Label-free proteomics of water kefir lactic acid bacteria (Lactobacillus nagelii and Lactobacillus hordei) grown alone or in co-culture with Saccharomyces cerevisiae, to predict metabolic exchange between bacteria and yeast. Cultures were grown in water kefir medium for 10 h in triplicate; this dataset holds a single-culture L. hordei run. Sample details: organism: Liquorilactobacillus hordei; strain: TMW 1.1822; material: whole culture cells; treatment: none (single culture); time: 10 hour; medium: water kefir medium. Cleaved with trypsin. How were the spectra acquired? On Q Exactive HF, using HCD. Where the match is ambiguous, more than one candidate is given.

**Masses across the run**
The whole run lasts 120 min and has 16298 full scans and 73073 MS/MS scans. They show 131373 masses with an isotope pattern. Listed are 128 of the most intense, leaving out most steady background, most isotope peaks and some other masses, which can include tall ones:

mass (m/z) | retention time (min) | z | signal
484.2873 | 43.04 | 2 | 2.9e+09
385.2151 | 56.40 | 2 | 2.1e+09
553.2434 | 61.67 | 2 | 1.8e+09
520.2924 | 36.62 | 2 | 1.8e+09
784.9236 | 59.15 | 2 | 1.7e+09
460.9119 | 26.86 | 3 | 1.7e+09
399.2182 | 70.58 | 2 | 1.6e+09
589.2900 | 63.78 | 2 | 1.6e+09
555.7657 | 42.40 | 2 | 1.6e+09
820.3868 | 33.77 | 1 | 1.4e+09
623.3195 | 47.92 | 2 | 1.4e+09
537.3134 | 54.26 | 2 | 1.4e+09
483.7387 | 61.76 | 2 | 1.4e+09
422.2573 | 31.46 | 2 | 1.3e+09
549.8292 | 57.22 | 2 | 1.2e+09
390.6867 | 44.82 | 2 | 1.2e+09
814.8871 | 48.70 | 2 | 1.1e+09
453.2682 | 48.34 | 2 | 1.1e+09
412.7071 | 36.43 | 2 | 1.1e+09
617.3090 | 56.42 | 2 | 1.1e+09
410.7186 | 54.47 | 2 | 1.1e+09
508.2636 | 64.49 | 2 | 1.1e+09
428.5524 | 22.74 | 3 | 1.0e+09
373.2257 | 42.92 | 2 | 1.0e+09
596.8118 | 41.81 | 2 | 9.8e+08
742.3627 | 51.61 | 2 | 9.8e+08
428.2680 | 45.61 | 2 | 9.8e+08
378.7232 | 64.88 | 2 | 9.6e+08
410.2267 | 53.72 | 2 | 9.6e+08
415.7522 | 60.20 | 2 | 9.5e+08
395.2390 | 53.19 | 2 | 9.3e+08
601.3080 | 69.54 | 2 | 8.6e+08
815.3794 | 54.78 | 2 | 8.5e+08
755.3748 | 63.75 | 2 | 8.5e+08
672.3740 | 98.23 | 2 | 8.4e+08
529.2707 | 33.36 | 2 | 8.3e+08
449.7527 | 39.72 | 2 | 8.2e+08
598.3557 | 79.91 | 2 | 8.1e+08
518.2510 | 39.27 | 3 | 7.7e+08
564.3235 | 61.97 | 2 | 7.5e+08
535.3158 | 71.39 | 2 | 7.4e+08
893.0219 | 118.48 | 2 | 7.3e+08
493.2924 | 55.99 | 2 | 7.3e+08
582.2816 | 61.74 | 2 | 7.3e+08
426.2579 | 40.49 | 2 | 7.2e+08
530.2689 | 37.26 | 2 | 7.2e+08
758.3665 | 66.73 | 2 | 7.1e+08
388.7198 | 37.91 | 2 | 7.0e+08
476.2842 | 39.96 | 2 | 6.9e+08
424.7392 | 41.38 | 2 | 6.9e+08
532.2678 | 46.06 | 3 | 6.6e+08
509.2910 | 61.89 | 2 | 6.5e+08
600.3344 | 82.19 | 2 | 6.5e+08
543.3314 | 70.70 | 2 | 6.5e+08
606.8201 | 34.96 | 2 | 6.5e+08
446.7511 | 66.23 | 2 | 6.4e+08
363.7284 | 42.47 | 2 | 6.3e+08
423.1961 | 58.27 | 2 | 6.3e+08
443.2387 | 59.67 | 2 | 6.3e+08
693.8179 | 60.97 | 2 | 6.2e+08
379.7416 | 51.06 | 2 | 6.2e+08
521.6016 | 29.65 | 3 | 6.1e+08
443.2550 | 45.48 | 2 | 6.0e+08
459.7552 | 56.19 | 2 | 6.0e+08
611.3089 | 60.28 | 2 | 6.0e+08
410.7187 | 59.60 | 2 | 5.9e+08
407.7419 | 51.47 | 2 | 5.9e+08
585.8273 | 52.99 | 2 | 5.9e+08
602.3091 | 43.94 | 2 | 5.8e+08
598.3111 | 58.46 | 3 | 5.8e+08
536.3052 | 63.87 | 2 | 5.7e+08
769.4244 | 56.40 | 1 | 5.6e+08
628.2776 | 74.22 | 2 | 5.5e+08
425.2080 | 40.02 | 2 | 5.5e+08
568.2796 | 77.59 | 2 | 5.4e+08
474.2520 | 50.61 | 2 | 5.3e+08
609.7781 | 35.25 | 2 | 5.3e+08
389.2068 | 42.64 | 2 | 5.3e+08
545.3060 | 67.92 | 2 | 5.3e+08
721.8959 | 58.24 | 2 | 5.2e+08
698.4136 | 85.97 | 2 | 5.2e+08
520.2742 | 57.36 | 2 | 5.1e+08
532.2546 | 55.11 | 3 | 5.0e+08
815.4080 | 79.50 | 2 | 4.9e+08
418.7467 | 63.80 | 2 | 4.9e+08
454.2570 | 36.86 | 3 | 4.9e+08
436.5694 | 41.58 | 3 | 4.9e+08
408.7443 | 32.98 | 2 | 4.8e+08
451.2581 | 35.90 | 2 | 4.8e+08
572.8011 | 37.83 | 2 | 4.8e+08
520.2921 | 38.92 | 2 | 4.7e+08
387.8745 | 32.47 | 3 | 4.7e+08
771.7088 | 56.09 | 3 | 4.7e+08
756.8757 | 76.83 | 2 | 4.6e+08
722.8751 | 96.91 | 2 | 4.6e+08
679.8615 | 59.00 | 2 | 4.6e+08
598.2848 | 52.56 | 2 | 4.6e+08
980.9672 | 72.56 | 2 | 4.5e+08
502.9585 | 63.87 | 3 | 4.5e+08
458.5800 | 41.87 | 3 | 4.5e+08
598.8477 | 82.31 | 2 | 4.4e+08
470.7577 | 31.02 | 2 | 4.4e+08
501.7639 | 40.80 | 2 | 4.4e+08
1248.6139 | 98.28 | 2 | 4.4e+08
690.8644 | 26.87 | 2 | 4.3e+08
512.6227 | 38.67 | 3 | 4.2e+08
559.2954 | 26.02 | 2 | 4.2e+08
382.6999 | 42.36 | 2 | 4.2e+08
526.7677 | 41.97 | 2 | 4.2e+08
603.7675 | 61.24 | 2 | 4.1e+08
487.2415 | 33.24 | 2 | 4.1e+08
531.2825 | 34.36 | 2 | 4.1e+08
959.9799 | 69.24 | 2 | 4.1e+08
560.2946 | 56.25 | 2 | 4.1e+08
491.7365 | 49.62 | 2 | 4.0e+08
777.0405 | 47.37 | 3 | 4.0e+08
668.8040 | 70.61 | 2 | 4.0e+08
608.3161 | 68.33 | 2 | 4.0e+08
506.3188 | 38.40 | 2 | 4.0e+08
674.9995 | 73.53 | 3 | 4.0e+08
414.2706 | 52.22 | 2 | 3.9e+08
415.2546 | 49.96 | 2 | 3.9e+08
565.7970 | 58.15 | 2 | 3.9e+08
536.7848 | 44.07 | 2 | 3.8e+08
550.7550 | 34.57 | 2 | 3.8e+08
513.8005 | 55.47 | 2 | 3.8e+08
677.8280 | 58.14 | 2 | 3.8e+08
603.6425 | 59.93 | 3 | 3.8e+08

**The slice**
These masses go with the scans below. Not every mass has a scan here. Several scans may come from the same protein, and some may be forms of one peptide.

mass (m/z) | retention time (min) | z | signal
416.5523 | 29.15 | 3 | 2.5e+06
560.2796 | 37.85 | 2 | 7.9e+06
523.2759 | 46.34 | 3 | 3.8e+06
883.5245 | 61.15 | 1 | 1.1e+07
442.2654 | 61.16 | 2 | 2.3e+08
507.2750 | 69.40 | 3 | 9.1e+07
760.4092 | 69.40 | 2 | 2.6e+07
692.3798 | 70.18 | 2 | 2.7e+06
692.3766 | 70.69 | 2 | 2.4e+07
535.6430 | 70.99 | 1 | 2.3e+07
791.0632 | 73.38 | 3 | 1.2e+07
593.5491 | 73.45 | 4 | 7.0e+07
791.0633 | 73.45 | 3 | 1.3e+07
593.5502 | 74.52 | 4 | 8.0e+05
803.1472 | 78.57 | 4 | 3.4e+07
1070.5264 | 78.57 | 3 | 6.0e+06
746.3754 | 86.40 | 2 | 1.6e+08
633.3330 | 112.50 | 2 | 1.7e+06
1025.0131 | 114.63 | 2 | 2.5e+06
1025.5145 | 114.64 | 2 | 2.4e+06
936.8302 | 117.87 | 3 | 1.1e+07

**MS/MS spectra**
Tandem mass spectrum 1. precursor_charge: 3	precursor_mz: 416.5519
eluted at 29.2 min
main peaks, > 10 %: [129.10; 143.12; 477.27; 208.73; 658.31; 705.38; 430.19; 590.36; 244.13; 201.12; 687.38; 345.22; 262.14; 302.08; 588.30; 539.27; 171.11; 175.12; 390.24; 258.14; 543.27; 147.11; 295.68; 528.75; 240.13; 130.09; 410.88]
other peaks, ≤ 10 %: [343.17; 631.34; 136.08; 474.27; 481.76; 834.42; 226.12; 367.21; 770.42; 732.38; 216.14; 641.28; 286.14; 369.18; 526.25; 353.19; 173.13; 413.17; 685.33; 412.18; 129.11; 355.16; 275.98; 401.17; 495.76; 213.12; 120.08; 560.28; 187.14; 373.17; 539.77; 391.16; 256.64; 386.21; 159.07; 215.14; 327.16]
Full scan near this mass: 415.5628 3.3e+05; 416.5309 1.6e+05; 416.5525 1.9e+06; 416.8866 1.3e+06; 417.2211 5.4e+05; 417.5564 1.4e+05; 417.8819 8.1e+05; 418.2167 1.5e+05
Top hit: KEN(+0.98)GIDLSKDK
Chance of being right: 98%
From: Chaperone protein DnaK (dnaK, A0A3Q8CM07, Liquorilactobacillus hordei)
Identified fragments: 129.10 = y1-H2O | 143.12 = int GI-CO | 477.27 = y4 | 658.31 = b6 | 705.38 = y6 | 430.19 = b4 | 590.36 = y5 | 244.13 = y2-H2O | 201.12 = int LS | 687.38 = y6-H2O | 262.14 = y2 | 171.11 = int GI | 390.24 = y3 | 258.14 = b2 | 543.27 = b5 | 147.11 = y1 | 295.68 = y5++ | 240.13 = b2-H2O | 130.09 = y1-NH3 | 410.88 = parent-NH3+++ | 216.14 = int SK | 641.28 = b6-NH3 | 286.14 = int N(+0.98)GI | 526.25 = b5-NH3 | 353.19 = y6++ | 173.13 = int LS-CO | 413.17 = b4-NH3 | 412.18 = b4-H2O | 355.16 = b3-H2O | 495.76 = y9++ | 560.28 = y10++ | 373.17 = b3

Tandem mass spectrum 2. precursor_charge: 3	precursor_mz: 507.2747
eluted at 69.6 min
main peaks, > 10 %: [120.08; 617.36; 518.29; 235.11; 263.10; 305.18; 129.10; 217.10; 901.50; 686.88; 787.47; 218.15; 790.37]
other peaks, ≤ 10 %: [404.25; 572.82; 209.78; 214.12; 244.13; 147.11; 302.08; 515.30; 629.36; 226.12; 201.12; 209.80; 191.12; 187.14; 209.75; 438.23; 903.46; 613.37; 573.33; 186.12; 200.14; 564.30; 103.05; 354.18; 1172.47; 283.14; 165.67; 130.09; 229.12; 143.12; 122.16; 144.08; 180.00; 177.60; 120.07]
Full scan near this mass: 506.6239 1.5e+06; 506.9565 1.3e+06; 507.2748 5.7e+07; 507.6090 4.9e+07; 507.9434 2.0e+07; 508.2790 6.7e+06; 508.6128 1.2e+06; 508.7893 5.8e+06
Top hit: FDIDKNGIVNVSAK
Chance of being right: 99%
From: Chaperone protein DnaK (dnaK, A0A3Q8CM07, Liquorilactobacillus hordei)
Identified fragments: 120.08 = F immonium | 617.36 = y6 | 518.29 = y5 | 235.11 = a2 | 263.10 = b2 | 305.18 = y3 | 129.10 = y1-H2O | 901.50 = y9 | 686.88 = y13++ | 787.47 = y8 | 218.15 = y2 | 790.37 = b7 | 404.25 = y4 | 572.82 = y11++ | 214.12 = int VN | 244.13 = int DK | 147.11 = y1 | 515.30 = y10++ | 629.36 = y12++ | 201.12 = y2-NH3 | 903.46 = b8 | 186.12 = int VN-CO | 200.14 = y2-H2O | 564.30 = y11-NH3++ | 130.09 = y1-NH3 | 229.12 = int DI

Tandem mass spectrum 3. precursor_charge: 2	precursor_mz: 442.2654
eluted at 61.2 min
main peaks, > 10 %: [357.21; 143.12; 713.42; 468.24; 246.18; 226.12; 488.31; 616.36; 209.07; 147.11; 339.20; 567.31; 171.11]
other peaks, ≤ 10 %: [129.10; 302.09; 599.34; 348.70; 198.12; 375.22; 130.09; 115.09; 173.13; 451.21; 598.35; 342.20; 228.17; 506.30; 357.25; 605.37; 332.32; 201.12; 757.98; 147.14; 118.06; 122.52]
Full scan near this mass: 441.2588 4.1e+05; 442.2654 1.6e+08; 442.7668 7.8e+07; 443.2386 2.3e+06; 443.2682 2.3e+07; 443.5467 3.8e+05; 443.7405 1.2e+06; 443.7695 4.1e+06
Top hit: GIPQIEVK
Chance of being right: 99%
From: Chaperone protein DnaK (dnaK, A0A3Q8CM07, Liquorilactobacillus hordei)
Identified fragments: 357.21 = y6++ | 143.12 = a2 | 713.42 = y6 | 468.24 = int PQIE | 246.18 = y2 | 226.12 = int PQ | 488.31 = y4 | 616.36 = y5 | 147.11 = y1 | 339.20 = int IPQ | 567.31 = int PQIEV | 171.11 = b2 | 129.10 = y1-H2O | 599.34 = y5-NH3 | 348.70 = y6-NH3++ | 198.12 = int PQ-CO | 375.22 = y3 | 130.09 = y1-NH3 | 598.35 = y5-H2O | 342.20 = int IEV | 228.17 = y2-H2O

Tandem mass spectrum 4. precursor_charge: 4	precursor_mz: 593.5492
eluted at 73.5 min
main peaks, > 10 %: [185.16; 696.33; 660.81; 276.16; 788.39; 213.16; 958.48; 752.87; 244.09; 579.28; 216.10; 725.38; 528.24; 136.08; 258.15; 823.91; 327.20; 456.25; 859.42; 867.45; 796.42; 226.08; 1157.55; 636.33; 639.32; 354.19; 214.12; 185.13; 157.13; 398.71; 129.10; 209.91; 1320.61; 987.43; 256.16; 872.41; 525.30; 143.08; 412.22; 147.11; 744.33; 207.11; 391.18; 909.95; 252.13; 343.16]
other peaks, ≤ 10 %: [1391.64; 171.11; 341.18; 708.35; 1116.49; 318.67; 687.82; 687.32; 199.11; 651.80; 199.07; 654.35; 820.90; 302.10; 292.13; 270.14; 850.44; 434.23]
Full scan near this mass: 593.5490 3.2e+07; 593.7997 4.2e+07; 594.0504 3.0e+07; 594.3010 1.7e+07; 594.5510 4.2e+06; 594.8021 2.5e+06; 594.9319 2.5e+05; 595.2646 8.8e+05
Top hit: IVNEPTAAALAYGLDKTDHDEK
Chance of being right: 99%
From: Chaperone protein DnaK (dnaK, A0A3Q8CM07, Liquorilactobacillus hordei)
Identified fragments: 185.16 = a2 | 696.33 = y12++ | 660.81 = y11++ | 276.16 = y2 | 788.39 = y14++ | 213.16 = b2 | 958.48 = y18++ | 752.87 = y13++ | 244.09 = int NE | 579.28 = y10++ | 216.10 = int NE-CO | 725.38 = b7 | 528.24 = y4 | 136.08 = Y immonium | 258.15 = y2-H2O | 823.91 = y15++ | 327.20 = b3 | 456.25 = b4 | 859.42 = y16++ | 867.45 = b9 | 796.42 = b8 | 226.08 = int NE-H2O | 1157.55 = y10 | 636.33 = b6-H2O | 639.32 = y18+++ | 214.12 = int VN | 185.13 = int AL | 157.13 = int AL-CO | 129.10 = y1-H2O | 1320.61 = y11 | 987.43 = y8 | 256.16 = int AAL | 872.41 = y7 | 525.30 = int PTAAAL | 143.08 = int AA | 412.22 = int PTAAA | 147.11 = y1 | 744.33 = y6 | 391.18 = y3 | 909.95 = y17++ | 252.13 = int PTA-H2O | 343.16 = int VNE | 1391.64 = y12 | 171.11 = int GL | 341.18 = int PTAA | 708.35 = b7-NH3 | 687.82 = y12-NH3++ | 687.32 = y12-H2O++ | 199.11 = int PT | 651.80 = y11-H2O++ | 654.35 = b6 | 292.13 = int AYG | 270.14 = int PTA | 850.44 = b9-NH3

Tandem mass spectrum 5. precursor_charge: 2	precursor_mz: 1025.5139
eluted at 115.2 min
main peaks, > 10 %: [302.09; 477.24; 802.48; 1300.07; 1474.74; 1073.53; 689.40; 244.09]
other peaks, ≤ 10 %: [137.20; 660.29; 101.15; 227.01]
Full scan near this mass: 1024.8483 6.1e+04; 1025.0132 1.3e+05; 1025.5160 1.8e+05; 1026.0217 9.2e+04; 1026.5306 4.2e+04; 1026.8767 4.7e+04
Top hit: DAGLSMSEIDEVILVGGSTR at M+1
Chance of being right: 60%
Other candidates: something unlisted 40%
From: Chaperone protein DnaK (dnaK, A0A3Q8CM07, Liquorilactobacillus hordei), if the peptide is right
Identified fragments: 477.24 = y5 | 802.48 = y8 | 689.40 = y7 | 244.09 = b3

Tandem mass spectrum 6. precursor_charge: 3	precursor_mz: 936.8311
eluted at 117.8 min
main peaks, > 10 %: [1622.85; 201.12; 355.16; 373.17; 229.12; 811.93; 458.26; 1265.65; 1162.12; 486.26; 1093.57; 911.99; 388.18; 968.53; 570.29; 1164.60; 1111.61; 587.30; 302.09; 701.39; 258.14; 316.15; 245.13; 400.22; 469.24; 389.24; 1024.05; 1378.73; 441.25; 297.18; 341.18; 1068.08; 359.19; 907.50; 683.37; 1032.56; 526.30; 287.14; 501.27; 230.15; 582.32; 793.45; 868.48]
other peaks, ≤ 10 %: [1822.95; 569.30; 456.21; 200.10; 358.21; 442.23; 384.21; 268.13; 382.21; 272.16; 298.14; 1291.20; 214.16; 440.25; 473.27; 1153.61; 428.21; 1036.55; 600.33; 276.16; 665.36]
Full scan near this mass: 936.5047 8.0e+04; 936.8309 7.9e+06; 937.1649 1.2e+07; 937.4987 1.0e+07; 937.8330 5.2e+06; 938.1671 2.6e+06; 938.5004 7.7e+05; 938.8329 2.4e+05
Top hit: DLSGITSAQISLPFITAGENGPLHLEK
Chance of being right: 99%
From: Chaperone protein DnaK (dnaK, A0A3Q8CM07, Liquorilactobacillus hordei)
Identified fragments: 1622.85 = y15 | 201.12 = a2 | 355.16 = b4-H2O | 373.17 = b4 | 229.12 = b2 | 811.93 = y15++ | 458.26 = a5 | 1265.65 = y12 | 1162.12 = y22++ | 486.26 = b5 | 1093.57 = y10 | 911.99 = y17++ | 388.18 = int TSAQ | 968.53 = y18++ | 1164.60 = y11 | 1111.61 = y21++ | 587.30 = b6 | 258.14 = y2-H2O | 316.15 = b3 | 245.13 = int PF | 400.22 = int SAQI | 389.24 = y3 | 1024.05 = y19-NH3++ | 1378.73 = y13 | 1068.08 = y20++ | 359.19 = int SGIT | 907.50 = y8 | 1032.56 = y19++ | 526.30 = y4 | 287.14 = int SAQ | 793.45 = y7 | 868.48 = y16++ | 1822.95 = y17 | 569.30 = b6-H2O | 200.10 = int AQ | 358.21 = int LPF | 382.21 = int NGPL | 272.16 = int GIT | 298.14 = b3-H2O | 1153.61 = y22-NH3++ | 1036.55 = y9 | 276.16 = y2

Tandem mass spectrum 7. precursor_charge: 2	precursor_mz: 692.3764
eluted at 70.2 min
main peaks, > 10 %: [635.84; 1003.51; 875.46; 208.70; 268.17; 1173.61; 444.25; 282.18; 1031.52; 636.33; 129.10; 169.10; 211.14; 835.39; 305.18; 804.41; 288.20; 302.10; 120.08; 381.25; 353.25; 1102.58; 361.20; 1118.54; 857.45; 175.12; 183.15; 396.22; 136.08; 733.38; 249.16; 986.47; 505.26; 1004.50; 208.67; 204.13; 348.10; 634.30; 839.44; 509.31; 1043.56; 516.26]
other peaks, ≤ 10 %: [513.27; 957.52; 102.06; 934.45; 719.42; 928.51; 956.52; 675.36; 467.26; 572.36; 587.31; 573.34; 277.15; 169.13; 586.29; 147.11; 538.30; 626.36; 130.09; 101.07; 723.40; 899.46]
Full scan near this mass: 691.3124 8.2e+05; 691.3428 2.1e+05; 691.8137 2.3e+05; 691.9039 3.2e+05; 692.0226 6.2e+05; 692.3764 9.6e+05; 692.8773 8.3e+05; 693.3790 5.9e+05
Top hit: IPAVQAAVEAETGK
Chance of being right: 99%
From: Chaperone protein DnaK (dnaK, A0A3Q8CM07, Liquorilactobacillus hordei)
Identified fragments: 635.84 = y13++ | 1003.51 = y10 | 875.46 = y9 | 268.17 = int PAV | 1173.61 = y12 | 282.18 = b3 | 129.10 = y1-H2O | 169.10 = int PA | 211.14 = b2 | 305.18 = y3 | 804.41 = y8 | 381.25 = b4 | 353.25 = a4 | 1102.58 = y11 | 857.45 = y9-H2O | 183.15 = a2 | 396.22 = int PAVQ | 733.38 = y7 | 986.47 = y10-NH3 | 505.26 = y5 | 204.13 = y2 | 634.30 = y6 | 509.31 = b5 | 102.06 = E immonium | 467.26 = int PAVQA | 587.31 = y12++ | 147.11 = y1 | 538.30 = int PAVQAA | 130.09 = y1-NH3 | 101.07 = Q immonium

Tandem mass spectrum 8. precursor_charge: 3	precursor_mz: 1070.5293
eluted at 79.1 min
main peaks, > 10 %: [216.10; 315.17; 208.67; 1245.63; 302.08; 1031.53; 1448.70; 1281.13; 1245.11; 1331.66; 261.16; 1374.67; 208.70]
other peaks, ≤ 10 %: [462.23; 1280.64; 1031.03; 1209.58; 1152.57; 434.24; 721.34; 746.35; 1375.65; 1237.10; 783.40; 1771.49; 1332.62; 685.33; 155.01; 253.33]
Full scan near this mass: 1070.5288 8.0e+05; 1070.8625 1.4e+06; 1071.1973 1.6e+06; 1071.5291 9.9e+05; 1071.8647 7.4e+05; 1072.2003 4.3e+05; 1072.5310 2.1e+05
Top hit: SQVFSTAADNQPAVDIHVLQGERPMAADNK
Chance of being right: 90%
From: Chaperone protein DnaK (dnaK, A0A3Q8CM07, Liquorilactobacillus hordei)
Identified fragments: 216.10 = b2 | 315.17 = b3 | 1281.13 = b24++ | 1245.11 = y23++ | 261.16 = y2 | 1374.67 = y26++ | 462.23 = b4 | 1280.64 = y24++ | 1031.03 = y19++ | 1209.58 = y22++ | 434.24 = a4 | 721.34 = b7 | 746.35 = y7 | 783.40 = y14++

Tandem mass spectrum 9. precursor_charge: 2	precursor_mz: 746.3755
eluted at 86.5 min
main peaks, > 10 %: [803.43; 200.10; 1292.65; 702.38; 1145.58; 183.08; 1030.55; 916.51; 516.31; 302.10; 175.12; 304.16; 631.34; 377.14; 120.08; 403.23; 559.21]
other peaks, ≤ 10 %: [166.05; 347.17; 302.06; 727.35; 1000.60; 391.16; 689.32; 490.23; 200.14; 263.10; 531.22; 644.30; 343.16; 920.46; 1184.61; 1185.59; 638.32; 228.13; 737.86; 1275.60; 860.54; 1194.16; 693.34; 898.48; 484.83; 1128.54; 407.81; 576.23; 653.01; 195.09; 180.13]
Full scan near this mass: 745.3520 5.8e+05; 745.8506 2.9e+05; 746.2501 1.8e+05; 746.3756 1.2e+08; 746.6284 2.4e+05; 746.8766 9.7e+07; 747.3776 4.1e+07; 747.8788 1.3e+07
Top hit: AQFDNLTADLVER
Chance of being right: 99%
From: Chaperone protein DnaK (dnaK, A0A3Q8CM07, Liquorilactobacillus hordei)
Identified fragments: 803.43 = y7 | 200.10 = b2 | 1292.65 = y11 | 702.38 = y6 | 1145.58 = y10 | 183.08 = b2-NH3 | 1030.55 = y9 | 916.51 = y8 | 516.31 = y4 | 175.12 = y1 | 304.16 = y2 | 631.34 = y5 | 377.14 = int FDN | 120.08 = F immonium | 403.23 = y3 | 559.21 = b5-NH3 | 347.17 = b3 | 391.16 = int QFD | 689.32 = b6 | 490.23 = int FDNL | 263.10 = int FD | 343.16 = int DNL | 638.32 = y11-NH3++ | 228.13 = int NL | 737.86 = parent-NH3++ | 1128.54 = y10-NH3

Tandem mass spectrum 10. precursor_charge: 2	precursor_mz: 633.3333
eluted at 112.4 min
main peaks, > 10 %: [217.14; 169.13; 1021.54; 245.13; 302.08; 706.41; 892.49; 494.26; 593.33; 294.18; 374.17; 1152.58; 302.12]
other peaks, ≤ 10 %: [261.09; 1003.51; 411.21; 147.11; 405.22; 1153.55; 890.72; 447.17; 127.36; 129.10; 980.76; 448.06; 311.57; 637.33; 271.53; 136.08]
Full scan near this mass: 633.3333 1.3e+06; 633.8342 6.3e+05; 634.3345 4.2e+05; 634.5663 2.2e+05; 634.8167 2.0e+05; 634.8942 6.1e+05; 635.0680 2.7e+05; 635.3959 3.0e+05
Top hit: IMEWLVAEFK
Chance of being right: 99%
From: Chaperone protein DnaK (dnaK, A0A3Q8CM07, Liquorilactobacillus hordei)
Identified fragments: 217.14 = a2 | 1021.54 = y8 | 245.13 = b2 | 706.41 = y6 | 892.49 = y7 | 494.26 = y4 | 593.33 = y5 | 294.18 = y2 | 374.17 = b3 | 1152.58 = y9 | 261.09 = int ME | 1003.51 = y8-H2O | 147.11 = y1 | 405.22 = y3-H2O | 447.17 = int MEW | 129.10 = y1-H2O

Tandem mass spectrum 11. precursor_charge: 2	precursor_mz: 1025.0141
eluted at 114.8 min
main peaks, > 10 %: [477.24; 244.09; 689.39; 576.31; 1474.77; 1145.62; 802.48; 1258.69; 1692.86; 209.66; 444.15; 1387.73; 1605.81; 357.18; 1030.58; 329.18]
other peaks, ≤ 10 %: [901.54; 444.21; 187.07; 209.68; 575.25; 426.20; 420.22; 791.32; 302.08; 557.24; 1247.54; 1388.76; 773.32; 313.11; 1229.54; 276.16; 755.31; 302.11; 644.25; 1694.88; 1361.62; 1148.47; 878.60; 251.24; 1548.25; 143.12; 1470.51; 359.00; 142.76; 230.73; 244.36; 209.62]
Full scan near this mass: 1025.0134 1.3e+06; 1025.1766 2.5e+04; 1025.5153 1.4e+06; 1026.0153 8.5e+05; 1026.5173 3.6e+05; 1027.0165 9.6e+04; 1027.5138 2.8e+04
Top hit: DAGLSMSEIDEVILVGGSTR
Chance of being right: 99%
From: Chaperone protein DnaK (dnaK, A0A3Q8CM07, Liquorilactobacillus hordei)
Identified fragments: 477.24 = y5 | 244.09 = b3 | 689.39 = y7 | 576.31 = y6 | 1474.77 = y14 | 1145.62 = y11 | 802.48 = y8 | 1258.69 = y12 | 1692.86 = y16 | 1387.73 = y13 | 1605.81 = y15 | 357.18 = b4 | 1030.58 = y10 | 329.18 = a4 | 901.54 = y9 | 444.21 = b5 | 187.07 = b2 | 575.25 = b6 | 426.20 = b5-H2O | 420.22 = y4 | 791.32 = b8 | 557.24 = b6-H2O | 1247.54 = b12 | 773.32 = b8-H2O | 1229.54 = b12-H2O | 276.16 = y2 | 1148.47 = b11

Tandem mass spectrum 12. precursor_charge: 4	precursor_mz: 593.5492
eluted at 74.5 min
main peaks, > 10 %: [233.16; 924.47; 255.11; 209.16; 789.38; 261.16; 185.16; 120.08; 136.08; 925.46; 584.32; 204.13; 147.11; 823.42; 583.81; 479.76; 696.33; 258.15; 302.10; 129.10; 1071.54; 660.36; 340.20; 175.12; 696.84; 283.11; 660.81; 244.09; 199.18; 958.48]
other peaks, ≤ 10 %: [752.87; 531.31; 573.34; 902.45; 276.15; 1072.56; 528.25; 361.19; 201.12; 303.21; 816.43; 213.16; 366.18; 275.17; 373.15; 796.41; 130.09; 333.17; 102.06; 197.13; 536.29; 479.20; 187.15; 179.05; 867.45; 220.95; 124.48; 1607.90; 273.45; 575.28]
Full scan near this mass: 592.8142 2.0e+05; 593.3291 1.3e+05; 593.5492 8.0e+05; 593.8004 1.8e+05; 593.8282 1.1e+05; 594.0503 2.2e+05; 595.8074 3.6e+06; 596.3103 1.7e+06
The same precursor as scan 4. Shared peaks include that scan's b9, y1, y2, y4, y11++, y12++, y13++ and y18++.
Top hit: IVNEPTAAALAYGLDKTDHDEK
Chance of being right: 90%
From: Chaperone protein DnaK (dnaK, A0A3Q8CM07, Liquorilactobacillus hordei)
Identified fragments: 185.16 = a2 | 136.08 = Y immonium | 147.11 = y1 | 696.33 = y12++ | 258.15 = y2-H2O | 129.10 = y1-H2O | 660.81 = y11++ | 958.48 = y18++ | 752.87 = y13++ | 276.15 = y2 | 528.25 = y4 | 213.16 = b2 | 796.41 = b8 | 130.09 = y1-NH3 | 102.06 = E immonium | 867.45 = b9
Probably mixed in: IFTYEEVVGK/2 at m/z 592.82, with 204.13 = y2 | 261.16 = b2 | 303.21 = y3 | 531.31 = y5 | 660.36 = y6 | 823.42 = y7 | 924.47 = y8 | 1071.54 = y9

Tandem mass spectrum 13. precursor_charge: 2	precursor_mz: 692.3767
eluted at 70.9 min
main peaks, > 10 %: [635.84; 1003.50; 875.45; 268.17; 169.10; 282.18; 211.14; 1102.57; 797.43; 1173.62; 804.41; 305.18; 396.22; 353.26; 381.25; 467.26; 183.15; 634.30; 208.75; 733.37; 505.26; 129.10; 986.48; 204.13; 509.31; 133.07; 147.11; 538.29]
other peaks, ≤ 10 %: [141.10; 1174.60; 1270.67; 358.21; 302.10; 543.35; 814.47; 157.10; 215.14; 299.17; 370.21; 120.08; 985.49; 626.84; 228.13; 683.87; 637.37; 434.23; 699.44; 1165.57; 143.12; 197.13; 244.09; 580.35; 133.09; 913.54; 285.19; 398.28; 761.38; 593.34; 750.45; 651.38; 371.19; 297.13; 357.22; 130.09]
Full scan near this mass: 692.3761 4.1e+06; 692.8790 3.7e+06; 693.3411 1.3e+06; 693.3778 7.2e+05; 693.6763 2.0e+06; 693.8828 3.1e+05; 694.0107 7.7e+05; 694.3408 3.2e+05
Same precursor as scan 7. Recurring here: scan 7's y6, y7, y8, y9, y10, y11, y12 and y13++.
Top hit: IPAVQAAVEAETGK
Chance of being right: 99%
From: Chaperone protein DnaK (dnaK, A0A3Q8CM07, Liquorilactobacillus hordei)
Identified fragments: 635.84 = y13++ | 1003.50 = y10 | 875.45 = y9 | 268.17 = int PAV | 169.10 = int PA | 282.18 = b3 | 211.14 = b2 | 1102.57 = y11 | 1173.62 = y12 | 804.41 = y8 | 305.18 = y3 | 396.22 = int PAVQ | 353.26 = a4 | 381.25 = b4 | 467.26 = int PAVQA | 183.15 = a2 | 634.30 = y6 | 733.37 = y7 | 505.26 = y5 | 129.10 = y1-H2O | 986.48 = y10-NH3 | 204.13 = y2 | 509.31 = b5 | 147.11 = y1 | 141.10 = int PA-CO | 1270.67 = y13 | 299.17 = int AVQ | 370.21 = int AVQA | 985.49 = y10-H2O | 626.84 = y13-H2O++ | 228.13 = int VQ | 683.87 = parent-NH3++ | 434.23 = y4 | 580.35 = b6 | 750.45 = b8 | 651.38 = b7 | 371.19 = int AAVE | 130.09 = y1-NH3

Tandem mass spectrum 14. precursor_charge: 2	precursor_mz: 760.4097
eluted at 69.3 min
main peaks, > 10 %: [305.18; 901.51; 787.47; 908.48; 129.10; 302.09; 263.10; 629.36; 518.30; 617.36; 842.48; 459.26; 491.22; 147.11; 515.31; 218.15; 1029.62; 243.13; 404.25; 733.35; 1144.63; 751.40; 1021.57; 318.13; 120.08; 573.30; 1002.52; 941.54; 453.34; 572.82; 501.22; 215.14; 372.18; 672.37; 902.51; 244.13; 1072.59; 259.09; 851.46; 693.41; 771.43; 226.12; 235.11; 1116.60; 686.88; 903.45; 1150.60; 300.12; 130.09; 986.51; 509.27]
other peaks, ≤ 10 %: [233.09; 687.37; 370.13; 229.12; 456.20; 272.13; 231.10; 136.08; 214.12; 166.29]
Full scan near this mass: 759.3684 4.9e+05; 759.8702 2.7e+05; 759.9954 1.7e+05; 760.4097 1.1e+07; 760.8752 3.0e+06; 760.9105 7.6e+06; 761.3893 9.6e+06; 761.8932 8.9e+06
Same neutral mass as scan 2, at another charge and at about the same time. The peaks in common include that scan's y5, y6, y8, y9, y10++, y11++, y12++ and y13++.
Top hit: FDIDKNGIVNVSAK
Chance of being right: 99%
From: Chaperone protein DnaK (dnaK, A0A3Q8CM07, Liquorilactobacillus hordei)
Identified fragments: 305.18 = y3 | 901.51 = y9 | 787.47 = y8 | 129.10 = y1-H2O | 263.10 = b2 | 629.36 = y12++ | 518.30 = y5 | 617.36 = y6 | 491.22 = b4 | 147.11 = y1 | 515.31 = y10++ | 218.15 = y2 | 1029.62 = y10 | 404.25 = y4 | 733.35 = b6 | 1144.63 = y11 | 751.40 = parent-H2O++ | 120.08 = F immonium | 1002.52 = b9 | 572.82 = y11++ | 244.13 = int DK | 235.11 = a2 | 686.88 = y13++ | 903.45 = b8 | 130.09 = y1-NH3 | 687.37 = b13++ | 229.12 = int DI | 214.12 = int VN

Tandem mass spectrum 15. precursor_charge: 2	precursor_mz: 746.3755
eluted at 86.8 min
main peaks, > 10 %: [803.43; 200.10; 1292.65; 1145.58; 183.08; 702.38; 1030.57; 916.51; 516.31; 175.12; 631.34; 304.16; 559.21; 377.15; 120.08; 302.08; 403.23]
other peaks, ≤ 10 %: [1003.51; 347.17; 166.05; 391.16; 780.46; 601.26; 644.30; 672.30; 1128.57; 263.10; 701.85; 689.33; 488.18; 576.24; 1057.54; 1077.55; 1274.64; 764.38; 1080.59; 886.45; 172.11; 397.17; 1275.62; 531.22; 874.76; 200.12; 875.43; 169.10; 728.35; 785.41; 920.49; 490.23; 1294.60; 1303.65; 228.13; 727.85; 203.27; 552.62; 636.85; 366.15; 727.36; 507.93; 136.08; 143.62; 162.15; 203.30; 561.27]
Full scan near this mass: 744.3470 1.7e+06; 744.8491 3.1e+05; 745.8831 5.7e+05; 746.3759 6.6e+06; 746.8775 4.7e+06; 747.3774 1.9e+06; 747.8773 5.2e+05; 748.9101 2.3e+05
The same precursor as scan 9 and at about the same time. Recurring here: scan 9's y3, y4, y5, y6, y7, y8, y10 and y11.
Top hit: AQFDNLTADLVER
Chance of being right: 99%
From: Chaperone protein DnaK (dnaK, A0A3Q8CM07, Liquorilactobacillus hordei)
Identified fragments: 803.43 = y7 | 200.10 = b2 | 1292.65 = y11 | 1145.58 = y10 | 183.08 = b2-NH3 | 702.38 = y6 | 916.51 = y8 | 516.31 = y4 | 175.12 = y1 | 631.34 = y5 | 304.16 = y2 | 559.21 = b5-NH3 | 377.15 = int FDN | 120.08 = F immonium | 403.23 = y3 | 347.17 = b3 | 391.16 = int QFD | 672.30 = b6-NH3 | 263.10 = int FD | 701.85 = y12-H2O++ | 689.33 = b6 | 576.24 = b5 | 1274.64 = y11-H2O | 172.11 = a2 | 1275.62 = y11-NH3 | 785.41 = y7-H2O | 490.23 = int FDNL

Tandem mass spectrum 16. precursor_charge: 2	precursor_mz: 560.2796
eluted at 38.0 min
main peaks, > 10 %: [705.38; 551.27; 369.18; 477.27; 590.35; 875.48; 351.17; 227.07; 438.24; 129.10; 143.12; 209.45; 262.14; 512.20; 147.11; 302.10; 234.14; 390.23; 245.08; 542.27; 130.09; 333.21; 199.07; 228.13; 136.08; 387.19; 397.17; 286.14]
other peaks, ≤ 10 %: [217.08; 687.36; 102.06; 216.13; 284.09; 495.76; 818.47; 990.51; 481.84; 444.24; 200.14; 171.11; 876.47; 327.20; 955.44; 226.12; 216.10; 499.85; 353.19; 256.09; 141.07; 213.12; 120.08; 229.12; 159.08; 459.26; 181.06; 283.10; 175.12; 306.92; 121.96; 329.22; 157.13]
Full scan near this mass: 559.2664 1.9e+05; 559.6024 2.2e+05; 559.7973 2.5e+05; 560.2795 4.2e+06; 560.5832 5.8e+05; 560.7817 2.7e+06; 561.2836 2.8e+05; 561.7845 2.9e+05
Against scan 1, the neutral mass is about 128.09 Da lighter. The peaks in common include that scan's y1, y2, y3, y4, y5, y6, y6++ and y9++. Moved by the same mass: scan 1's b3 to 245.08 (b2 here), b4 to 302.10 (b3 here).
Top hit: EN(+0.98)GIDLSKDK
Chance of being right: 99%
From: Chaperone protein DnaK (dnaK, A0A3Q8CM07, Liquorilactobacillus hordei)
Identified fragments: 705.38 = y6 | 551.27 = parent-H2O++ | 477.27 = y4 | 590.35 = y5 | 875.48 = y8 | 227.07 = b2-H2O | 438.24 = y8++ | 129.10 = y1-H2O | 143.12 = int GI-CO | 262.14 = y2 | 512.20 = b5-H2O | 147.11 = y1 | 302.10 = b3 | 390.23 = y3 | 245.08 = b2 | 130.09 = y1-NH3 | 397.17 = b4-H2O | 286.14 = int N(+0.98)GI | 217.08 = a2 | 687.36 = y6-H2O | 102.06 = a1 | 216.13 = int SK | 284.09 = b3-H2O | 495.76 = y9++ | 818.47 = y7 | 990.51 = y9 | 444.24 = int DLSK | 171.11 = int GI | 955.44 = b9-H2O | 353.19 = y6++ | 229.12 = int ID | 459.26 = y4-H2O | 329.22 = int LSK

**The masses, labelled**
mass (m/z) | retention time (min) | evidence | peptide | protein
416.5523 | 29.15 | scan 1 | KEN(+0.98)GIDLSKDK | dnaK
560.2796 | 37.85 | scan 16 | EN(+0.98)GIDLSKDK | dnaK
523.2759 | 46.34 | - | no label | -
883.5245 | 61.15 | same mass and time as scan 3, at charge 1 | GIPQIEVK | dnaK
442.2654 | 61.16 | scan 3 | GIPQIEVK | dnaK
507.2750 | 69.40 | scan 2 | FDIDKNGIVNVSAK | dnaK
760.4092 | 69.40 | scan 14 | FDIDKNGIVNVSAK | dnaK
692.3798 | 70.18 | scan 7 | IPAVQAAVEAETGK | dnaK
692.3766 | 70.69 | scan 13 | IPAVQAAVEAETGK | dnaK
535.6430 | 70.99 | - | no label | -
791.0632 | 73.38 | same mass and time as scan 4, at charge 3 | IVNEPTAAALAYGLDKTDHDEK | dnaK
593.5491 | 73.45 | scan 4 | IVNEPTAAALAYGLDKTDHDEK | dnaK
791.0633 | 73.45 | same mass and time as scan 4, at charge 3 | IVNEPTAAALAYGLDKTDHDEK | dnaK
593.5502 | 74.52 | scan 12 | IVNEPTAAALAYGLDKTDHDEK | dnaK
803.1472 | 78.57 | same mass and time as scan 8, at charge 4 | SQVFSTAADNQPAVDIHVLQGERPMAADNK | dnaK
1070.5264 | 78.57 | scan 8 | SQVFSTAADNQPAVDIHVLQGERPMAADNK | dnaK
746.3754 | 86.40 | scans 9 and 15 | AQFDNLTADLVER | dnaK
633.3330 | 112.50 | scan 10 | IMEWLVAEFK | dnaK
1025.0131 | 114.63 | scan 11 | DAGLSMSEIDEVILVGGSTR | dnaK
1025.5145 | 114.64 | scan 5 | DAGLSMSEIDEVILVGGSTR at M+1 (uncertain) | dnaK, if the peptide is right
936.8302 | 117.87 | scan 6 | DLSGITSAQISLPFITAGENGPLHLEK | dnaK

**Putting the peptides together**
- Scans 1, 2, 3, 4, 6, 7, 8, 9, 10, 11, 12, 13, 14, 15 and 16: 11 peptides of Chaperone protein DnaK (dnaK, A0A3Q8CM07, Liquorilactobacillus hordei). These scans cover residues 143-164, 207-227, 243-269, 274-286, 297-330, 394-423 and 439-460 of its 615 residues. Scan 5 may belong here too.